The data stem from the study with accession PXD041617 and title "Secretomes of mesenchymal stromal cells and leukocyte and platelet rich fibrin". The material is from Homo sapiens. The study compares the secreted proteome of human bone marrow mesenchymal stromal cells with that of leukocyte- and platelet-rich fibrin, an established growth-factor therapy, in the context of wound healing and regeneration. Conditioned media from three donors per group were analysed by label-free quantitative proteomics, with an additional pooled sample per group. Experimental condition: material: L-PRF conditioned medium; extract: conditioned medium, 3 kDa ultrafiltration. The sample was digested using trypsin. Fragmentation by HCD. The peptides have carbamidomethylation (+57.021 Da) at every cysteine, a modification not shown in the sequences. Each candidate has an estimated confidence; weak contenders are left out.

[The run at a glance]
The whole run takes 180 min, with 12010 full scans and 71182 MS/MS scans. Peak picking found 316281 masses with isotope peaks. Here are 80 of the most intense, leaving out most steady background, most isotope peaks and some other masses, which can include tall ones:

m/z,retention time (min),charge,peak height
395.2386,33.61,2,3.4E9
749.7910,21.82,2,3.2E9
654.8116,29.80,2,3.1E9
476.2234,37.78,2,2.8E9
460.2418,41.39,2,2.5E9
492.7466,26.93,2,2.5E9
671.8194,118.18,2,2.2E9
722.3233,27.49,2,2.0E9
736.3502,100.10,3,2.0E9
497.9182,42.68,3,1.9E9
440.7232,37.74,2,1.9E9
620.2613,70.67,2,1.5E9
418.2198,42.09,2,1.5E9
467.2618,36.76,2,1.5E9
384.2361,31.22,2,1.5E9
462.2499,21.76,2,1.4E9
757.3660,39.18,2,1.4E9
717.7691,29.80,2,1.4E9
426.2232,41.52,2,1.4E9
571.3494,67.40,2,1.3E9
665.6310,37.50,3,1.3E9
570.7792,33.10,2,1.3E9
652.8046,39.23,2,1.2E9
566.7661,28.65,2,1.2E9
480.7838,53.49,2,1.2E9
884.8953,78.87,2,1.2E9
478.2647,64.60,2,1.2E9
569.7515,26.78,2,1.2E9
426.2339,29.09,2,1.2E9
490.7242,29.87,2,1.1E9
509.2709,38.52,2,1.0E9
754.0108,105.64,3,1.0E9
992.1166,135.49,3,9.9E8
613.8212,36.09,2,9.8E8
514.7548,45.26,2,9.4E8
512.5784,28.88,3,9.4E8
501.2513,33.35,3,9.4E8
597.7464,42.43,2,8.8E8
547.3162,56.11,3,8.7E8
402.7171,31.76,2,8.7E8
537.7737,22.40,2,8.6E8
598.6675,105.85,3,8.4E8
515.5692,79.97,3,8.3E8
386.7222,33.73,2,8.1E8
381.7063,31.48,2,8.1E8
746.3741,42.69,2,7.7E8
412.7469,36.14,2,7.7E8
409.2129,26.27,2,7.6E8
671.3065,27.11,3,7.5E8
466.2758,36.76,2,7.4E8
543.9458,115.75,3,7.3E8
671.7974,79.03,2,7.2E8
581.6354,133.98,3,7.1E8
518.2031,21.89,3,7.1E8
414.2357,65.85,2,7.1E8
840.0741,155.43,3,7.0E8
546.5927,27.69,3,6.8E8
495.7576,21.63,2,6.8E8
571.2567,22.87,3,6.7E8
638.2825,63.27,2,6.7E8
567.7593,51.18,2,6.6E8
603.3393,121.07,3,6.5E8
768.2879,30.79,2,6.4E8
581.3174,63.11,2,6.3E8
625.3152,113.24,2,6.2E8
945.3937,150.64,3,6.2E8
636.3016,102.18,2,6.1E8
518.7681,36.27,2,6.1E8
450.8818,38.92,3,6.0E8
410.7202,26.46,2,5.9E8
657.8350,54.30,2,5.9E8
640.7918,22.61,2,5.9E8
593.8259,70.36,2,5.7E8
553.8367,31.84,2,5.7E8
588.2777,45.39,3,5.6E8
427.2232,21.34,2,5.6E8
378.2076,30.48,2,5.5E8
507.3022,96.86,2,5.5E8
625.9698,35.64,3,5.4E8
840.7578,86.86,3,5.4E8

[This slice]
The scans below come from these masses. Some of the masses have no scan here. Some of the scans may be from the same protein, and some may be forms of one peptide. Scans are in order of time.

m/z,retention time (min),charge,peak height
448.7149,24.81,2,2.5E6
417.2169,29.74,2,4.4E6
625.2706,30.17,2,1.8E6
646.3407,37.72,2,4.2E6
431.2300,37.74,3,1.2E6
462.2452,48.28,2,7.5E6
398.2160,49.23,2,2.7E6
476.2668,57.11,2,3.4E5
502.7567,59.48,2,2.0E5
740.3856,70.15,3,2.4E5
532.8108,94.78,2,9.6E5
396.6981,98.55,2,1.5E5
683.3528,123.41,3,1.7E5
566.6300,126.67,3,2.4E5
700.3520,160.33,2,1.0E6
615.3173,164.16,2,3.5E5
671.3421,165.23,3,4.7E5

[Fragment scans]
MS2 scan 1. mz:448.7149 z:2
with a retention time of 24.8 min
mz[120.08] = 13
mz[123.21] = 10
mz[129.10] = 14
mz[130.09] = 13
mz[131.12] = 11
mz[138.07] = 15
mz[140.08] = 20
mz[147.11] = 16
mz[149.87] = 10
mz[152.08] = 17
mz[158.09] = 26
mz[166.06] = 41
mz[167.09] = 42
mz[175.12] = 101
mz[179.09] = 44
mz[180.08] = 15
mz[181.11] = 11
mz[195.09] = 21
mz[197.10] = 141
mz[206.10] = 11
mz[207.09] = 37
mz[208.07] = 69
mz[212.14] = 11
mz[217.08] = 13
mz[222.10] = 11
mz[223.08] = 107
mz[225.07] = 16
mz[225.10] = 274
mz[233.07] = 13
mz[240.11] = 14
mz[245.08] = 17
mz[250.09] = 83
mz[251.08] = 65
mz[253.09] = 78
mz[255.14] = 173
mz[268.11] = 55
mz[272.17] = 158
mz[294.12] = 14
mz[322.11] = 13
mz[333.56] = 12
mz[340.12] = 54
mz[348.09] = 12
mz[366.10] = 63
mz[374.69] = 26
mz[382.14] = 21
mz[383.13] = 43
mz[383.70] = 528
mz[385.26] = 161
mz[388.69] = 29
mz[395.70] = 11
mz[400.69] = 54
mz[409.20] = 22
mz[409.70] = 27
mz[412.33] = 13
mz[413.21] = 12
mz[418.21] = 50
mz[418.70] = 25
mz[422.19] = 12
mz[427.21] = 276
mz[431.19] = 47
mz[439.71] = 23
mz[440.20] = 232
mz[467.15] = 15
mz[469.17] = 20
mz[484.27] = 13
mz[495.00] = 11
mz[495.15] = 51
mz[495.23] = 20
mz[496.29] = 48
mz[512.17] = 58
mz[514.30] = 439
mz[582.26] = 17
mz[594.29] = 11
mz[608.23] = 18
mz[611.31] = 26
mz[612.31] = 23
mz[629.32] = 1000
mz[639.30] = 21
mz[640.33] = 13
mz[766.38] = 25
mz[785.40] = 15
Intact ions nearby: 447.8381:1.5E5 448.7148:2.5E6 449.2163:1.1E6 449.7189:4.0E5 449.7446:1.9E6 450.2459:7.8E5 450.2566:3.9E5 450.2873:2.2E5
Labelled peaks:
y1: 175.12
y2: 272.17
y3: 385.26
y4: 514.30
y5: 629.32
y6: 766.38
y6²⁺: 383.70
b2: 268.11
b3: 383.13
b4: 512.17
y1-NH3: 158.09
y2-NH3: 255.14
y4-H2O: 496.29
y5-H2O: 611.31
y6-H2O²⁺: 374.69
b2-H2O: 250.09
a2: 240.11
p-H2O²⁺: 439.71
p-NH3²⁺: 440.20
int. DE-CO: 217.08
int. HD-CO: 225.10
int. DE: 245.08
int. HD: 253.09
int. HDE: 382.14
Top candidate: (+43.01)-SHDELPR, high
Protein: Apolipoprotein B-100 (APOB, P04114)

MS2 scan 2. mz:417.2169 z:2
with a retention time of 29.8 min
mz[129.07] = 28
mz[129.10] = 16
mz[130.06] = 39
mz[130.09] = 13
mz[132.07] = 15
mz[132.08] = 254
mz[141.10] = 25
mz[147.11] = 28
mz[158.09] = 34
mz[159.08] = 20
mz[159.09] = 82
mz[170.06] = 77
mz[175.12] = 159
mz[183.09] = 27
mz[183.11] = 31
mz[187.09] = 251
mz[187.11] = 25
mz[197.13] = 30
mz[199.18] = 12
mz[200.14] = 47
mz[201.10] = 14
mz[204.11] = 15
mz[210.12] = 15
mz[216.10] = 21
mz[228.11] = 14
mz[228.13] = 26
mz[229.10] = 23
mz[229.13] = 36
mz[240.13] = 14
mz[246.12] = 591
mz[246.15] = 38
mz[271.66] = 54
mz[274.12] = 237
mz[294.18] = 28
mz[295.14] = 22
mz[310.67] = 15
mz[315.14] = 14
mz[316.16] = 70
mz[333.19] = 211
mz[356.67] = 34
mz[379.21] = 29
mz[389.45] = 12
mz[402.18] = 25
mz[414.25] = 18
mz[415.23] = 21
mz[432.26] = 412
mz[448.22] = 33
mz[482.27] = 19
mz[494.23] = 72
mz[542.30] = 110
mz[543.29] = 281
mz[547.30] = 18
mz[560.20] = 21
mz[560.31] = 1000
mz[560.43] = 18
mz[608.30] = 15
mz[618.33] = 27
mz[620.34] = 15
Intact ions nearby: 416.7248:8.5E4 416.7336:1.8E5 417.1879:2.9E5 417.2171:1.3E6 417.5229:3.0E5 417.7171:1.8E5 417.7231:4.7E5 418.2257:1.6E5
Labelled peaks:
y1: 175.12
y2: 246.15
y3: 333.19
y4: 432.26
y5: 560.31
b2: 274.12
b3: 402.18
y1-NH3: 158.09
y2-NH3: 229.13
y3-NH3: 316.16
y4-NH3: 415.23
y5-H2O: 542.30
y5-NH3: 543.29
y5-H2O²⁺: 271.66
a2: 246.12
int. SA: 159.08
int. VS: 187.11
int. QV-CO: 200.14
int. QV: 228.13
imm W: 159.09
Top candidate: SWQVSAR, very high
Protein: Apolipoprotein B-100 (APOB, P04114)

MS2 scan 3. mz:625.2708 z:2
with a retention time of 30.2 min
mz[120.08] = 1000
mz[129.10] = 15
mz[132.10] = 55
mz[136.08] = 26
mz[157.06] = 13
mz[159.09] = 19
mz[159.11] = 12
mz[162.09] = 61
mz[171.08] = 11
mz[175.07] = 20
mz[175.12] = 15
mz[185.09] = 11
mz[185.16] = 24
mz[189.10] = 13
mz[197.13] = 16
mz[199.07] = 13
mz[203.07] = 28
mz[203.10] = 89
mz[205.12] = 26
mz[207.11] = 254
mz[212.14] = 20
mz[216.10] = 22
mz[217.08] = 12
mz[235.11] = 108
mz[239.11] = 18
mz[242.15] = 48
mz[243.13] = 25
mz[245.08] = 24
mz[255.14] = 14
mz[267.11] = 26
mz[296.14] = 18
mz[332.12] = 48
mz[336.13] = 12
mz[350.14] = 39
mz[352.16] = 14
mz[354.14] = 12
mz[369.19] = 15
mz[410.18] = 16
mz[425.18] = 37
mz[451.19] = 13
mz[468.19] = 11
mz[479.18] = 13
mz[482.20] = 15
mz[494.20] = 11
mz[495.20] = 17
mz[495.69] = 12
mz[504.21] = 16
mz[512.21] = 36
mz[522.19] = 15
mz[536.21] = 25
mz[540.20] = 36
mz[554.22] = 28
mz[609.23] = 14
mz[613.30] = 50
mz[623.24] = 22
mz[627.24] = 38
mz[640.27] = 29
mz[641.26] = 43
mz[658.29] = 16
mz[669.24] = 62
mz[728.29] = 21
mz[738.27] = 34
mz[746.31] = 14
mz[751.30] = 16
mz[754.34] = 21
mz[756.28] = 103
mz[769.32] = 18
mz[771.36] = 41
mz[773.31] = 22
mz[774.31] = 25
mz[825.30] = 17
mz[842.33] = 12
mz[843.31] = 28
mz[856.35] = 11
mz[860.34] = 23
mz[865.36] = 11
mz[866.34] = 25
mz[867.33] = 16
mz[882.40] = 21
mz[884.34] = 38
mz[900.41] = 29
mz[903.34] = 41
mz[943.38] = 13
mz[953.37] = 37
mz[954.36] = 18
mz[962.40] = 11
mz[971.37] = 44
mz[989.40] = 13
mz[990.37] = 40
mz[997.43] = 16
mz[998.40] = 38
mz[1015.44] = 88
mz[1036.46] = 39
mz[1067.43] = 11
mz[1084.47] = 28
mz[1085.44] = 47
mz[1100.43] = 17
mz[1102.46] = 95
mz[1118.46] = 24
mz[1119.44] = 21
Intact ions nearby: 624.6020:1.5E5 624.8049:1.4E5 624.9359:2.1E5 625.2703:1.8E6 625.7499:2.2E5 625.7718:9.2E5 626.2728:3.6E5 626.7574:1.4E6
Labelled peaks:
y1: 132.10
y5: 613.30
y7: 771.36
y8: 900.41
y9: 1015.44
y10: 1102.46
b2: 235.11
b3: 350.14
b4: 479.18
b5: 536.21
b7: 774.31
b8: 903.34
b9: 990.37
b9²⁺: 495.69
y2-H2O: 242.15
y2-NH3: 243.13
y7-NH3: 754.34
y8-H2O: 882.40
y9-H2O: 997.43
y9-NH3: 998.40
y10-H2O: 1084.47
y10-NH3: 1085.44
b3-H2O: 332.12
b10-H2O: 1100.43
a2: 207.11
a7: 746.31
int. SD-CO: 175.07
int. SD: 203.07
int. SQ: 216.10
int. TH: 239.11
int. DE: 245.08
int. HE: 267.11
int. GTH: 296.14
int. HES-H2O: 336.13
int. HES: 354.14
int. EGTH: 425.18
int. HESQ: 482.20
imm F: 120.08
Top candidate: FSDEGTHESQI, very high
Protein: Apolipoprotein B-100 (APOB, P04114)

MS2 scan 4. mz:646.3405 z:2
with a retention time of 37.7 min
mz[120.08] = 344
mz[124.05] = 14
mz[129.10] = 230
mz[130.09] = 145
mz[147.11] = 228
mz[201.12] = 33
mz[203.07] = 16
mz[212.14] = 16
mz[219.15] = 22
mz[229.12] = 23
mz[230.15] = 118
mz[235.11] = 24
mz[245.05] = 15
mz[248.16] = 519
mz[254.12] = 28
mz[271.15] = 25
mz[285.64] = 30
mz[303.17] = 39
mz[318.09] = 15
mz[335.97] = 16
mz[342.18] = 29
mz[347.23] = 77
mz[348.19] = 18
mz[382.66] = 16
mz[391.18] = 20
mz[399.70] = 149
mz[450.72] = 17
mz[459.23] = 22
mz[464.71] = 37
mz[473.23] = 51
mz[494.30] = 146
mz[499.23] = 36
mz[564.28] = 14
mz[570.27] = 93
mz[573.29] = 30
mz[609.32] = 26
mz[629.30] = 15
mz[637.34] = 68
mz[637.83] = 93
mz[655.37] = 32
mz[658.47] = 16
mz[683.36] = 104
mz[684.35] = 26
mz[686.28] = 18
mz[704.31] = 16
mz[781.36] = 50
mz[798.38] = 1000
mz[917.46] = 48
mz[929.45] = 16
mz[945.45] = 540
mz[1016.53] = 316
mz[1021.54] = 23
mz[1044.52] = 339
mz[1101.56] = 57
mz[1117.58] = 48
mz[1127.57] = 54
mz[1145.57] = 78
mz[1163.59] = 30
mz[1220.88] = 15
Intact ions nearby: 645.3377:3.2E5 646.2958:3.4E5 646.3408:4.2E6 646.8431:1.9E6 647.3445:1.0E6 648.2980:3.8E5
Labelled peaks:
y1: 147.11
y2: 248.16
y3: 347.23
y4: 494.30
y5: 609.32
y9: 1021.54
b2: 271.15
b4: 499.23
b5: 570.27
b5²⁺: 285.64
b6: 683.36
b6²⁺: 342.18
b7: 798.38
b7²⁺: 399.70
b8: 945.45
b8²⁺: 473.23
b9: 1044.52
b10: 1145.57
b10²⁺: 573.29
y1-H2O: 129.10
y1-NH3: 130.09
y2-H2O: 230.15
b2-NH3: 254.12
b7-NH3: 781.36
b7-NH3²⁺: 391.18
b8-NH3²⁺: 464.71
b10-H2O²⁺: 564.28
a6: 655.37
a8: 917.46
a9: 1016.53
a10: 1117.58
p-H2O²⁺: 637.34
p-NH3²⁺: 637.83
int. VT: 201.12
int. LD: 229.12
int. FVT: 348.19
imm F: 120.08
Top candidate: NRNNALDFVTK, very high
Protein: Apolipoprotein B-100 (APOB, P04114)

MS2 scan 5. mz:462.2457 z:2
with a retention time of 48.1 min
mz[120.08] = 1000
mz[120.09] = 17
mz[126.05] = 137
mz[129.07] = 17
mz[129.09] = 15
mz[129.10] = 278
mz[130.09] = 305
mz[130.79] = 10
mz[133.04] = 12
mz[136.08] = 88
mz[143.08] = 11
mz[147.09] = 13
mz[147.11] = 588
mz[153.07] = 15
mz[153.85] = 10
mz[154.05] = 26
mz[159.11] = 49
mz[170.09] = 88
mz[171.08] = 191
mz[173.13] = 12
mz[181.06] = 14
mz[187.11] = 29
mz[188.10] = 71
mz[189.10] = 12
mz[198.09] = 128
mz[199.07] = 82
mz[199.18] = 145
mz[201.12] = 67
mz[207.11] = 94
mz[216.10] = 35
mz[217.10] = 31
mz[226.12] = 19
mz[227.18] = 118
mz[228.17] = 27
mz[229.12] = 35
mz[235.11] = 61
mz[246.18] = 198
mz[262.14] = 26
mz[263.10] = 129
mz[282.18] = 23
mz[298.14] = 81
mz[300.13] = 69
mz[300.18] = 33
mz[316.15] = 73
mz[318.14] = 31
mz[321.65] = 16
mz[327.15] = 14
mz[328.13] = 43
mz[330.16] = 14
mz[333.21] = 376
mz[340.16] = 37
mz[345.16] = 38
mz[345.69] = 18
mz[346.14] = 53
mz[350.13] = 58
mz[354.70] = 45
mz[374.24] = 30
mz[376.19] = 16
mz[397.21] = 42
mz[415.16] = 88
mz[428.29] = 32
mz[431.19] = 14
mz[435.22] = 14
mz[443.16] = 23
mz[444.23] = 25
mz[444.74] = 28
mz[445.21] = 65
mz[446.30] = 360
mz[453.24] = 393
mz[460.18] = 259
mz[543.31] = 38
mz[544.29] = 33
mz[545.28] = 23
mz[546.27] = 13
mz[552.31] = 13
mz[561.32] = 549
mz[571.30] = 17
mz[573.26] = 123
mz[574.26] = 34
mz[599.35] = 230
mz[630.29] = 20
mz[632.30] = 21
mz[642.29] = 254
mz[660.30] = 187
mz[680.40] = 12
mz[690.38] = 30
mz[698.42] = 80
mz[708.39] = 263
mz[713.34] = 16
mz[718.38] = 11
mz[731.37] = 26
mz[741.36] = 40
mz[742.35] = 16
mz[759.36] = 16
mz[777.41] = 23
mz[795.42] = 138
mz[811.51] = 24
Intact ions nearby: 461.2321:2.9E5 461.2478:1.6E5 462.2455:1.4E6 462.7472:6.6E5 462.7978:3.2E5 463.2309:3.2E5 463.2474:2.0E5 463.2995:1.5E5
Labelled peaks:
y1: 147.11
y2: 246.18
y3: 333.21
y4: 446.30
y5: 561.32
y6: 708.39
y6²⁺: 354.70
y7: 795.42
b2: 216.10
y1-H2O: 129.10
y1-NH3: 130.09
y2-H2O: 228.17
y4-H2O: 428.29
y5-H2O: 543.31
y5-NH3: 544.29
y6-H2O: 690.38
y6-H2O²⁺: 345.69
b2-H2O: 198.09
b2-NH3: 199.07
b3-H2O: 345.16
b3-NH3: 346.14
b4-H2O: 460.18
b5-H2O: 573.26
b6-H2O: 660.30
b7-H2O: 759.36
a2: 188.10
p-H2O²⁺: 453.24
int. SV-CO: 159.11
int. LS-CO: 173.13
int. SV: 187.11
int. LS: 201.12
int. SF-CO: 207.11
int. SF-H2O: 217.10
int. DL: 229.12
int. SF: 235.11
int. FD: 263.10
int. DLS-H2O: 298.14
int. DLS: 316.15
int. SFD: 350.13
int. FDL: 376.19
imm F: 120.08
Top candidate: QSFDLSVK, very high
Protein: Apolipoprotein B-100 (APOB, P04114)

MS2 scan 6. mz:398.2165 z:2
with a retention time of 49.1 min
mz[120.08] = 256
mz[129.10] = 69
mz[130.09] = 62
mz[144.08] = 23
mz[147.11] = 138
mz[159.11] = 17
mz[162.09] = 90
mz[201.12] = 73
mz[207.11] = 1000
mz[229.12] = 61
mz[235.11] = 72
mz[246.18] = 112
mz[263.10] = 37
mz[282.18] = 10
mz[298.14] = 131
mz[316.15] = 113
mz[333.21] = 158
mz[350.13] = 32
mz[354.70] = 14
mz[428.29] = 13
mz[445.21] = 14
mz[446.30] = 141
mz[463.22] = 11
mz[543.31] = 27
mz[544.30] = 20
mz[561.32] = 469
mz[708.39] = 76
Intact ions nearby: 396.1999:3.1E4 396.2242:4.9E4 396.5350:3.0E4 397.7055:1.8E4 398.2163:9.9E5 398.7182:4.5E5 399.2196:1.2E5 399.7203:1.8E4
Compared with scan 5, this peptide measures about 128.06 Da lighter. Shared peaks include scan 5's y1, y2, y3, y4, y5, y6 and y6²⁺.
Labelled peaks:
y1: 147.11
y2: 246.18
y3: 333.21
y4: 446.30
y5: 561.32
y6: 708.39
y6²⁺: 354.70
b2: 235.11
b3: 350.13
b4: 463.22
y1-H2O: 129.10
y1-NH3: 130.09
y4-H2O: 428.29
y5-H2O: 543.31
y5-NH3: 544.30
b4-H2O: 445.21
a2: 207.11
int. LS: 201.12
int. DL: 229.12
int. FD: 263.10
int. DLS-H2O: 298.14
int. DLS: 316.15
imm F: 120.08
Top candidate: SFDLSVK, very high
Protein: Apolipoprotein B-100 (APOB, P04114)

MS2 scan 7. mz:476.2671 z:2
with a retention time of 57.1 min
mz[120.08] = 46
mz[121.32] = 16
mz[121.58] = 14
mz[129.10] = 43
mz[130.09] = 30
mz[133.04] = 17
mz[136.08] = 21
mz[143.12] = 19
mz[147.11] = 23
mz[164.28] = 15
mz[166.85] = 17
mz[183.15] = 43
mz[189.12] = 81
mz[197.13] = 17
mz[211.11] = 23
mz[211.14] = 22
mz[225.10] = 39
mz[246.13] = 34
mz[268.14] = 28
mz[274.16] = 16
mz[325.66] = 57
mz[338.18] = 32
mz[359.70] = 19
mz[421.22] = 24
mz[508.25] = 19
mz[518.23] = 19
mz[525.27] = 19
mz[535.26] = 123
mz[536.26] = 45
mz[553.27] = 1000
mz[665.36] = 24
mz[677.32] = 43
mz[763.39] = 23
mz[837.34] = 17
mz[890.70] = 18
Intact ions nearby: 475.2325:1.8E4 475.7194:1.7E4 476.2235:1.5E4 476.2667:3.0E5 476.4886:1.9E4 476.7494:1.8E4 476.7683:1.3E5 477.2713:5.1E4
Labelled peaks:
y2: 189.12
b2: 225.10
b3: 338.18
b5: 553.27
b6²⁺: 325.66
b4-H2O: 421.22
b4-H2O²⁺: 211.11
b5-H2O: 535.26
b5-H2O²⁺: 268.14
a5: 525.27
int. PL-CO: 183.15
int. PL: 211.14
Top candidate: HSITNPLAV, very high
Protein: Apolipoprotein B-100 (APOB, P04114)

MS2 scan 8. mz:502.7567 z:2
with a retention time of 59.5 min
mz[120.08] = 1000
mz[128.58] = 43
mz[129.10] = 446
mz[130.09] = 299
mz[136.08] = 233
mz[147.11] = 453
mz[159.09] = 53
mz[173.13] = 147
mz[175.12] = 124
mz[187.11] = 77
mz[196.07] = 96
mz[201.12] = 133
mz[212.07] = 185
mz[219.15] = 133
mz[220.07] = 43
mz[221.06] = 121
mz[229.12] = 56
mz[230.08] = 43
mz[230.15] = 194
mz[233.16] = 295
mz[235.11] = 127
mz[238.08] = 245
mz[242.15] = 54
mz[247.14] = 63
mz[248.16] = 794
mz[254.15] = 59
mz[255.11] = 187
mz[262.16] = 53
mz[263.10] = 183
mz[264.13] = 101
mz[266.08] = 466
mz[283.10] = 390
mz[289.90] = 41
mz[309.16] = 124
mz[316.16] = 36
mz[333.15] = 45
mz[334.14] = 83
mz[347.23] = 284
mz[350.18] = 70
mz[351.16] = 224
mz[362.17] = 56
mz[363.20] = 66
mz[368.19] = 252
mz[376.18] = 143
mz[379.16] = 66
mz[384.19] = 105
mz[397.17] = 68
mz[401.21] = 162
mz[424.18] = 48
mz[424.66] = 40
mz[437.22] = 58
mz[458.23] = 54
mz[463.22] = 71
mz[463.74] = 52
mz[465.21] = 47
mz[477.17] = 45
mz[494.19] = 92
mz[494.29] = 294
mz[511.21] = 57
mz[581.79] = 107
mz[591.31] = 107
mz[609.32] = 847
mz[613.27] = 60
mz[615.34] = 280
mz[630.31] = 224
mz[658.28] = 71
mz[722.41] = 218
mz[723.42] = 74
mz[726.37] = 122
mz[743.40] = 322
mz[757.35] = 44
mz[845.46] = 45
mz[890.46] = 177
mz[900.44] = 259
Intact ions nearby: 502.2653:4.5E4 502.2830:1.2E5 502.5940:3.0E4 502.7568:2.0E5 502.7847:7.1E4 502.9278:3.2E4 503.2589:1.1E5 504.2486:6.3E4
Labelled peaks:
y1: 147.11
y2: 248.16
y3: 347.23
y4: 494.29
y5: 609.32
y6: 722.41
y8: 890.46
b2: 212.07
b3: 283.10
b5: 511.21
b6: 658.28
b7: 757.35
y1-H2O: 129.10
y1-NH3: 130.09
y2-H2O: 230.15
y5-H2O: 591.31
y8-NH3²⁺: 437.22
b3-NH3: 266.08
b4-NH3: 379.16
b5-NH3: 494.19
a3: 255.11
int. VT-CO: 173.13
int. VT: 201.12
int. FV-CO: 219.15
int. LD: 229.12
int. DF-CO: 235.11
int. FV: 247.14
int. DF: 263.10
int. DFV: 362.17
int. LDF: 376.18
int. N(-17.03)ALD: 397.17
imm F: 120.08
Top candidate: NN(-17.03)ALDFVTK, low; or N(-17.03)NALDFVTK, very low
The doubt is over which residue is modified.
Protein: Apolipoprotein B-100 (APOB, P04114), if the peptide is right

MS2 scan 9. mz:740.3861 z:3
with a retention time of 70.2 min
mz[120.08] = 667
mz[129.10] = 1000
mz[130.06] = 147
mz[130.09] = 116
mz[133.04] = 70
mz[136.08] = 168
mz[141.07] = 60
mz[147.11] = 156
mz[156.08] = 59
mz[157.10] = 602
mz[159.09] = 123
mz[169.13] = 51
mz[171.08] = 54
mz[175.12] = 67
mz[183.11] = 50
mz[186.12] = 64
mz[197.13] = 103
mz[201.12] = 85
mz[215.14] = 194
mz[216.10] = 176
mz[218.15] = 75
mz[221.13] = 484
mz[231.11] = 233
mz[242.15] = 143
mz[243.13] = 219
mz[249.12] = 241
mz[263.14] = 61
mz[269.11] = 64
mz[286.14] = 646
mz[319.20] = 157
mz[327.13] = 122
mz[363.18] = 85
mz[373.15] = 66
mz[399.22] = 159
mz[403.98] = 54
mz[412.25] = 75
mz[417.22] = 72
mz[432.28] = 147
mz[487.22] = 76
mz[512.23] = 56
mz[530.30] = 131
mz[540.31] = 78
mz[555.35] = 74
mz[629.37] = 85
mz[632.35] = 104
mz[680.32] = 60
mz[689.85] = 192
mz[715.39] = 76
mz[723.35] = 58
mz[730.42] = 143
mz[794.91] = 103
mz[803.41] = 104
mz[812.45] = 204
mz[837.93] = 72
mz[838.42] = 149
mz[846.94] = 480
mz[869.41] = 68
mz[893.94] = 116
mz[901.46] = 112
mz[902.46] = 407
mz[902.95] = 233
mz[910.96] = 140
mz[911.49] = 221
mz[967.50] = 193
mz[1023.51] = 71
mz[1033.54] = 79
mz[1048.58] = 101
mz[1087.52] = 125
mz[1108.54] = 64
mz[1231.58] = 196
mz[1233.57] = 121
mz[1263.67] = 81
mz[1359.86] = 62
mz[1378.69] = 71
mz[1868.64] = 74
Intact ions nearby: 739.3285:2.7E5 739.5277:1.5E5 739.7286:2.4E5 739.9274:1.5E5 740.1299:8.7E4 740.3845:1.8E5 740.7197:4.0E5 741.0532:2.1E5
Labelled peaks:
y1: 147.11
y2: 218.15
y3: 319.20
y4: 432.28
y8: 812.45
y10: 1048.58
y12: 1263.67
y12²⁺: 632.35
y13: 1378.69
y13²⁺: 689.85
y15²⁺: 803.41
y16²⁺: 846.94
y17²⁺: 910.96
y18²⁺: 967.50
b1: 157.10
b2: 286.14
b3: 399.22
y1-NH3: 130.09
y2-NH3: 201.12
y15-NH3²⁺: 794.91
y16-H2O²⁺: 837.93
y16-NH3²⁺: 838.42
y17-NH3²⁺: 902.46
y19-NH3²⁺: 1023.51
a1: 129.10
int. LT-H2O: 197.13
int. LT: 215.14
int. QS: 216.10
int. IQ: 242.15
int. EI: 243.13
Top candidate: (+43.01)-LEIQSQVDSQHVGHSVLTAK, high
Protein: Apolipoprotein B-100 (APOB, P04114)

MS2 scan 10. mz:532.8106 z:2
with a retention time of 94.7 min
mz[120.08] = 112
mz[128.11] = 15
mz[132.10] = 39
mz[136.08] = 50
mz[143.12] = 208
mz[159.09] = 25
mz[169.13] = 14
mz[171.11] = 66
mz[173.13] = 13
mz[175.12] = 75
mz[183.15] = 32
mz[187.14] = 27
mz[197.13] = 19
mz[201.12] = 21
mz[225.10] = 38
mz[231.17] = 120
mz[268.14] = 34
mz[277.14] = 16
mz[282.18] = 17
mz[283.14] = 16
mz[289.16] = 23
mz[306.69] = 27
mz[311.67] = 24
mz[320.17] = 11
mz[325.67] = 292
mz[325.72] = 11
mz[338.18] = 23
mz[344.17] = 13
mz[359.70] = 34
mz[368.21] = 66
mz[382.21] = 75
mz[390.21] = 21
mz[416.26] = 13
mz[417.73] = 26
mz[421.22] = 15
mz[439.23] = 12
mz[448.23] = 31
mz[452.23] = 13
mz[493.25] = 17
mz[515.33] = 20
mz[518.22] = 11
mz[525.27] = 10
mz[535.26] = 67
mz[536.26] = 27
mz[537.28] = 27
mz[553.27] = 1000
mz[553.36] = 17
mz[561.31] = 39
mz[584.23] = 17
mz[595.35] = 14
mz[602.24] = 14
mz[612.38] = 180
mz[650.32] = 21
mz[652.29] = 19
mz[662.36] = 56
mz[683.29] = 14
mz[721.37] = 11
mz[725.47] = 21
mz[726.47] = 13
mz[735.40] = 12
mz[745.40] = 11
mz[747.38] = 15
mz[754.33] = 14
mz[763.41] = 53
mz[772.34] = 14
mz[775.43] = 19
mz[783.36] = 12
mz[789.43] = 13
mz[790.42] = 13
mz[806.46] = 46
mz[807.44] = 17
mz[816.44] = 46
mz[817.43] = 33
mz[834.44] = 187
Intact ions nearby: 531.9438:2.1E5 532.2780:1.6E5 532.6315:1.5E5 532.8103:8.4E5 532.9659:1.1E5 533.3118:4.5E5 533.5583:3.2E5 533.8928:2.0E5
Against scan 7, this peptide measures about 113.09 Da heavier. The peaks in common include scan 7's b2, b3, b5 and b6²⁺.
Labelled peaks:
y1: 132.10
y2: 231.17
b2: 225.10
b3: 338.18
b4: 439.23
b5: 553.27
b5²⁺: 277.14
b6: 650.32
b6²⁺: 325.67
b7: 763.41
b7²⁺: 382.21
b8: 834.44
b8²⁺: 417.73
b3-H2O: 320.17
b4-H2O: 421.22
b5-H2O: 535.26
b5-H2O²⁺: 268.14
b7-H2O: 745.40
b8-H2O: 816.44
a5: 525.27
a8: 806.46
int. AV-CO: 143.12
int. AV: 171.11
int. SI-CO: 173.13
int. SI: 201.12
int. PLA: 282.18
Top candidate: HSITNPLAVL, very high
Protein: Apolipoprotein B-100 (APOB, P04114)

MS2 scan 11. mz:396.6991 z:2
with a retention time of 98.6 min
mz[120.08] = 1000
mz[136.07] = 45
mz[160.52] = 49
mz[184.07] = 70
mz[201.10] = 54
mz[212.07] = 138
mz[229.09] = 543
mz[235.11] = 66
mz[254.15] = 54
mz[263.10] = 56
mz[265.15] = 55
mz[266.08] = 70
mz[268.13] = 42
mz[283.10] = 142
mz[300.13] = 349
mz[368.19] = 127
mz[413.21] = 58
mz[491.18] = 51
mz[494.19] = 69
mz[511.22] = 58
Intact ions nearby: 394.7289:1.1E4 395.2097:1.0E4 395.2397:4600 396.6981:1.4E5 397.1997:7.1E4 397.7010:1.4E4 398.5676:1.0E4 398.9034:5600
Labelled peaks:
y2: 265.15
b2: 229.09
b3: 300.13
b4: 413.21
b2-NH3: 212.07
b3-NH3: 283.10
b5-NH3: 511.22
a2: 201.10
int. DF-CO: 235.11
int. DF: 263.10
imm F: 120.08
Top candidate: NNALDFV, high
Protein: Apolipoprotein B-100 (APOB, P04114)

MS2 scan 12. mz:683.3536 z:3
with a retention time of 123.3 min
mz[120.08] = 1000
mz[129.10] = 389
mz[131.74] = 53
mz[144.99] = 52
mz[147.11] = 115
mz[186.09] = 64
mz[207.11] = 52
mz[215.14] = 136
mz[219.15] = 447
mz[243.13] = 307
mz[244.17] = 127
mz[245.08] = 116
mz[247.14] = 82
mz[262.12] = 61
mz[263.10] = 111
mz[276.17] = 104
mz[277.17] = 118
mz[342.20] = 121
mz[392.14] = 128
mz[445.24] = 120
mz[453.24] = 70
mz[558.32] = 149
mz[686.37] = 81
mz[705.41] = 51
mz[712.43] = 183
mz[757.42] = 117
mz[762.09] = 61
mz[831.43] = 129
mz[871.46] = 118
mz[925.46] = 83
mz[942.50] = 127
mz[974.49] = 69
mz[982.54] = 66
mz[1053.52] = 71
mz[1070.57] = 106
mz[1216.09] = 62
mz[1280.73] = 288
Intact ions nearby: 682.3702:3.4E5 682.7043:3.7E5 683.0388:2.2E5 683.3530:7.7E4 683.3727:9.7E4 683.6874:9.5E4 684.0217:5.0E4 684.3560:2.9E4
Labelled peaks:
y1: 147.11
y2: 244.17
y4: 445.24
y5: 558.32
y6: 686.37
y7: 757.42
y8: 871.46
y9: 942.50
y10: 1070.57
b2: 243.13
b3: 342.20
b7: 831.43
y1-H2O: 129.10
y9-NH3: 925.46
y10-NH3: 1053.52
a2: 215.14
int. AN: 186.09
int. NF: 262.12
int. FD: 263.10
imm F: 120.08
Top candidate: LEVLNFDFQANAQLSNPK, very high
Protein: Apolipoprotein B-100 (APOB, P04114)

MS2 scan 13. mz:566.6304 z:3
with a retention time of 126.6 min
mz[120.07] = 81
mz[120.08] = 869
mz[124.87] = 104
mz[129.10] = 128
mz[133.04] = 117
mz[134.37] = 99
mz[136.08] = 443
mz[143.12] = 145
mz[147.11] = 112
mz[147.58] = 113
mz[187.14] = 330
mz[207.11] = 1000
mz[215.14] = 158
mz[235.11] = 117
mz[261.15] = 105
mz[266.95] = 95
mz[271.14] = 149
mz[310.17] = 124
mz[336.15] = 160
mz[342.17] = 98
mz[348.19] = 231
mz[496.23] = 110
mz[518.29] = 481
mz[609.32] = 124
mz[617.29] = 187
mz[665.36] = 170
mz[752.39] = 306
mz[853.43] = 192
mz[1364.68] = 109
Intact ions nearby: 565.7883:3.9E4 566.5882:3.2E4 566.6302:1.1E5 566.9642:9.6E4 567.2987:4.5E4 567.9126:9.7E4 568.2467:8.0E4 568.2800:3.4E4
Labelled peaks:
y1: 147.11
y2: 261.15
y3: 348.19
y5: 518.29
y6: 665.36
y7: 752.39
y8: 853.43
b2: 235.11
b3: 336.15
y1-H2O: 129.10
b6-H2O: 617.29
a2: 207.11
int. TI-CO: 187.14
int. TI: 215.14
imm F: 120.08
Top candidate: SFTIEGPLTSFGLSNK, very high
Protein: Apolipoprotein B-100 (APOB, P04114)

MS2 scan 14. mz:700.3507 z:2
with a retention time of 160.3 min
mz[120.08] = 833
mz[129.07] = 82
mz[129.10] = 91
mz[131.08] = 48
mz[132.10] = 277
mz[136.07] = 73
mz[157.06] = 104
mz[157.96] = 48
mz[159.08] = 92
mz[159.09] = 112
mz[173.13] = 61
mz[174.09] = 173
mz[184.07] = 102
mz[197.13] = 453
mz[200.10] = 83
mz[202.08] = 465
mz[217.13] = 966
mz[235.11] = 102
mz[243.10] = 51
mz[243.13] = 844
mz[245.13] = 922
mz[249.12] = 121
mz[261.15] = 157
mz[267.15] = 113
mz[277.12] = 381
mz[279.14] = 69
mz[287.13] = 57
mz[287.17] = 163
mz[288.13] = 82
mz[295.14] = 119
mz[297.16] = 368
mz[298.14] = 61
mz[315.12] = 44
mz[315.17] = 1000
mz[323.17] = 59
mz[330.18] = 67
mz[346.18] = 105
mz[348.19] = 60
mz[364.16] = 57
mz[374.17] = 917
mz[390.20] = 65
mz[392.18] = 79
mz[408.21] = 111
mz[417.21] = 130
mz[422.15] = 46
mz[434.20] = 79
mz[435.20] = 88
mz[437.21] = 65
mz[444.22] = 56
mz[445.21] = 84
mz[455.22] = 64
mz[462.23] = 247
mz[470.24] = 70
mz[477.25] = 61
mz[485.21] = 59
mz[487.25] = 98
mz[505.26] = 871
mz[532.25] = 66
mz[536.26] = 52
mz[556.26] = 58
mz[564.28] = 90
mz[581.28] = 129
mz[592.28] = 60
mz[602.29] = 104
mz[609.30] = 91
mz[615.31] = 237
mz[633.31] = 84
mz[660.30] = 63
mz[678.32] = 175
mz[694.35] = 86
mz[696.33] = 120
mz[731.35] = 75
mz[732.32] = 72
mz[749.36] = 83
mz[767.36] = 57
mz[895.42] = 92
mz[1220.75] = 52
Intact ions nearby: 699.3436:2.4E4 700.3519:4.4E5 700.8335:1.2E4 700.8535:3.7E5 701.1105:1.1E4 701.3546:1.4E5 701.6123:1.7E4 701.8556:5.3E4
Labelled peaks:
y1: 132.10
y2: 261.15
y3: 408.21
y4: 505.26
y5: 633.31
b2: 202.08
b3: 315.17
b4: 462.23
b5: 609.30
b6: 696.33
b7: 767.36
b8: 895.42
y2-H2O: 243.13
y3-H2O: 390.20
y4-H2O: 487.25
y5-H2O: 615.31
b2-H2O: 184.07
b3-H2O: 297.16
b3-NH3: 298.14
b4-H2O: 444.22
b4-NH3: 445.21
b5-NH3: 592.28
b6-H2O: 678.32
b7-H2O: 749.36
a2: 174.09
a3: 287.17
int. SA-CO: 131.08
int. SA: 159.08
int. AQ: 200.10
int. PF-CO: 217.13
int. FS: 235.11
int. PF: 245.13
int. FE-CO: 249.12
int. FF-CO: 267.15
int. FE: 277.12
int. SAQ: 287.13
int. FF: 295.14
int. SLF-H2O: 330.18
int. SLF: 348.19
int. PFE: 374.17
int. FSAQ: 434.20
imm F: 120.08
Top candidate: NSLFFSAQPFEI, very high
Protein: Apolipoprotein B-100 (APOB, P04114)

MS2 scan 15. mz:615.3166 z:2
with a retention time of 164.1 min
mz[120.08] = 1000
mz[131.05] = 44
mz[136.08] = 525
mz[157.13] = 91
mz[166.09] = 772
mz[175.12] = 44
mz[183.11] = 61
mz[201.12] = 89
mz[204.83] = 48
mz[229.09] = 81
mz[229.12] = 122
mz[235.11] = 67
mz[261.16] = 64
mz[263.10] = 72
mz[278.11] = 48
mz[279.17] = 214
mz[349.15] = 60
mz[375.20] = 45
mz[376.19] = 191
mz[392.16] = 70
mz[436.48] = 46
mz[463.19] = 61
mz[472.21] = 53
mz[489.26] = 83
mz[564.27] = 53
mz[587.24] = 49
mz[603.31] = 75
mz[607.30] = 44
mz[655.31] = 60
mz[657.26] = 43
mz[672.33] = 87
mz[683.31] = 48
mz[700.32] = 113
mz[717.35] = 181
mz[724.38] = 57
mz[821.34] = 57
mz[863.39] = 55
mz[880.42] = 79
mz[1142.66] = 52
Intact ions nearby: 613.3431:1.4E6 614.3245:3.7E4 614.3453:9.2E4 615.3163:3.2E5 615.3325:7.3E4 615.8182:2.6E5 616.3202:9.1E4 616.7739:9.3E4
Labelled peaks:
y1: 166.09
y2: 279.17
b2: 229.12
b3: 376.19
b5: 603.31
b6: 717.35
b7: 880.42
y2-H2O: 261.16
b6-NH3: 700.32
b7-NH3: 863.39
a2: 201.12
int. NN: 229.09
int. YA: 235.11
int. DF: 263.10
int. NY: 278.11
int. NYA: 349.15
int. NNY: 392.16
int. NNYA: 463.19
imm F: 120.08
imm Y: 136.08
Top candidate: IDFLNNYALF, very high
Protein: Apolipoprotein B-100 (APOB, P04114)

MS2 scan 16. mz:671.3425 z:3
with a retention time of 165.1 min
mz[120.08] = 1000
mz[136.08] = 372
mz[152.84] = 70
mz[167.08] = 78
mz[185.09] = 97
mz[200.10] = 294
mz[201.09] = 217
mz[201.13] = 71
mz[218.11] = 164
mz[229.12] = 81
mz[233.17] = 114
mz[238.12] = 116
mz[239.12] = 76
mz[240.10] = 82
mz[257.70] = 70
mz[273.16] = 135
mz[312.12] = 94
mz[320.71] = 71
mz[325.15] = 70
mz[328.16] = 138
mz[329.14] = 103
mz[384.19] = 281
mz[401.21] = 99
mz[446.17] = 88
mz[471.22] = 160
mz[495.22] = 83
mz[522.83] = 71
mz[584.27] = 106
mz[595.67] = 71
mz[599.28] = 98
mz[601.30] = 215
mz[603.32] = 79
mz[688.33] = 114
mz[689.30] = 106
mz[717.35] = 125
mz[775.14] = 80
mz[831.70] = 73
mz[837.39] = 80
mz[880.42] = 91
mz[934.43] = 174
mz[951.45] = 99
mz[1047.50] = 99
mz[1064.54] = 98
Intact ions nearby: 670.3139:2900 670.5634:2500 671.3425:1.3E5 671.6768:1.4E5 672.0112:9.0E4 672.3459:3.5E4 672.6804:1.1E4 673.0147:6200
Compared with scan 15, this peptide measures about 782.39 Da heavier. Shared peaks include that scan's b2, b5, b6 and b7.
Labelled peaks:
y2: 218.11
y6: 601.30
y7: 688.33
b2: 229.12
b5: 603.32
b6: 717.35
b7: 880.42
b8: 951.45
b9: 1064.54
y2-H2O: 200.10
y2-NH3: 201.09
y3-H2O: 328.16
y3-NH3: 329.14
y6-NH3: 584.27
b8-NH3: 934.43
a2: 201.13
int. SP-H2O: 167.08
int. SP: 185.09
int. PSAQ: 384.19
imm F: 120.08
imm Y: 136.08
Top candidate: IDFLNNYALFLSPSAQQA, very high
Protein: Apolipoprotein B-100 (APOB, P04114)

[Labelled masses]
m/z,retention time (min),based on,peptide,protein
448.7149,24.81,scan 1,(+43.01)-SHDELPR,APOB
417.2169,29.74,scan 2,SWQVSAR,APOB
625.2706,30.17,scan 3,FSDEGTHESQI,APOB
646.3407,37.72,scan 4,NRNNALDFVTK,APOB
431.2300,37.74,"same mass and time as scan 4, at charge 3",NRNNALDFVTK,APOB
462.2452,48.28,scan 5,QSFDLSVK,APOB
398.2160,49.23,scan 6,SFDLSVK,APOB
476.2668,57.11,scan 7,HSITNPLAV,APOB
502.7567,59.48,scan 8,NN(-17.03)ALDFVTK (only a guess),"APOB, if the peptide is right"
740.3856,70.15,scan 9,(+43.01)-LEIQSQVDSQHVGHSVLTAK,APOB
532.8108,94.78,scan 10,HSITNPLAVL,APOB
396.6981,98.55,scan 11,NNALDFV,APOB
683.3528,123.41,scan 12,LEVLNFDFQANAQLSNPK,APOB
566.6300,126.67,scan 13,SFTIEGPLTSFGLSNK,APOB
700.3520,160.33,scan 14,NSLFFSAQPFEI,APOB
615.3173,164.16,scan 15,IDFLNNYALF,APOB
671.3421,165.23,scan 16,IDFLNNYALFLSPSAQQA,APOB

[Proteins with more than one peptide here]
- Scans 1, 2, 3, 4, 5, 6, 7, 9, 10, 11, 12, 13, 14, 15 and 16: 15 peptides of Apolipoprotein B-100 (APOB, P04114). These scans cover residues 2801-2818, 2936-2962, 2986-3005, 3035-3046, 3068-3092, 3167-3174, 3184-3193, 3211-3221 and 3238-3244 of its 4563 residues. Scan 8 may belong here too.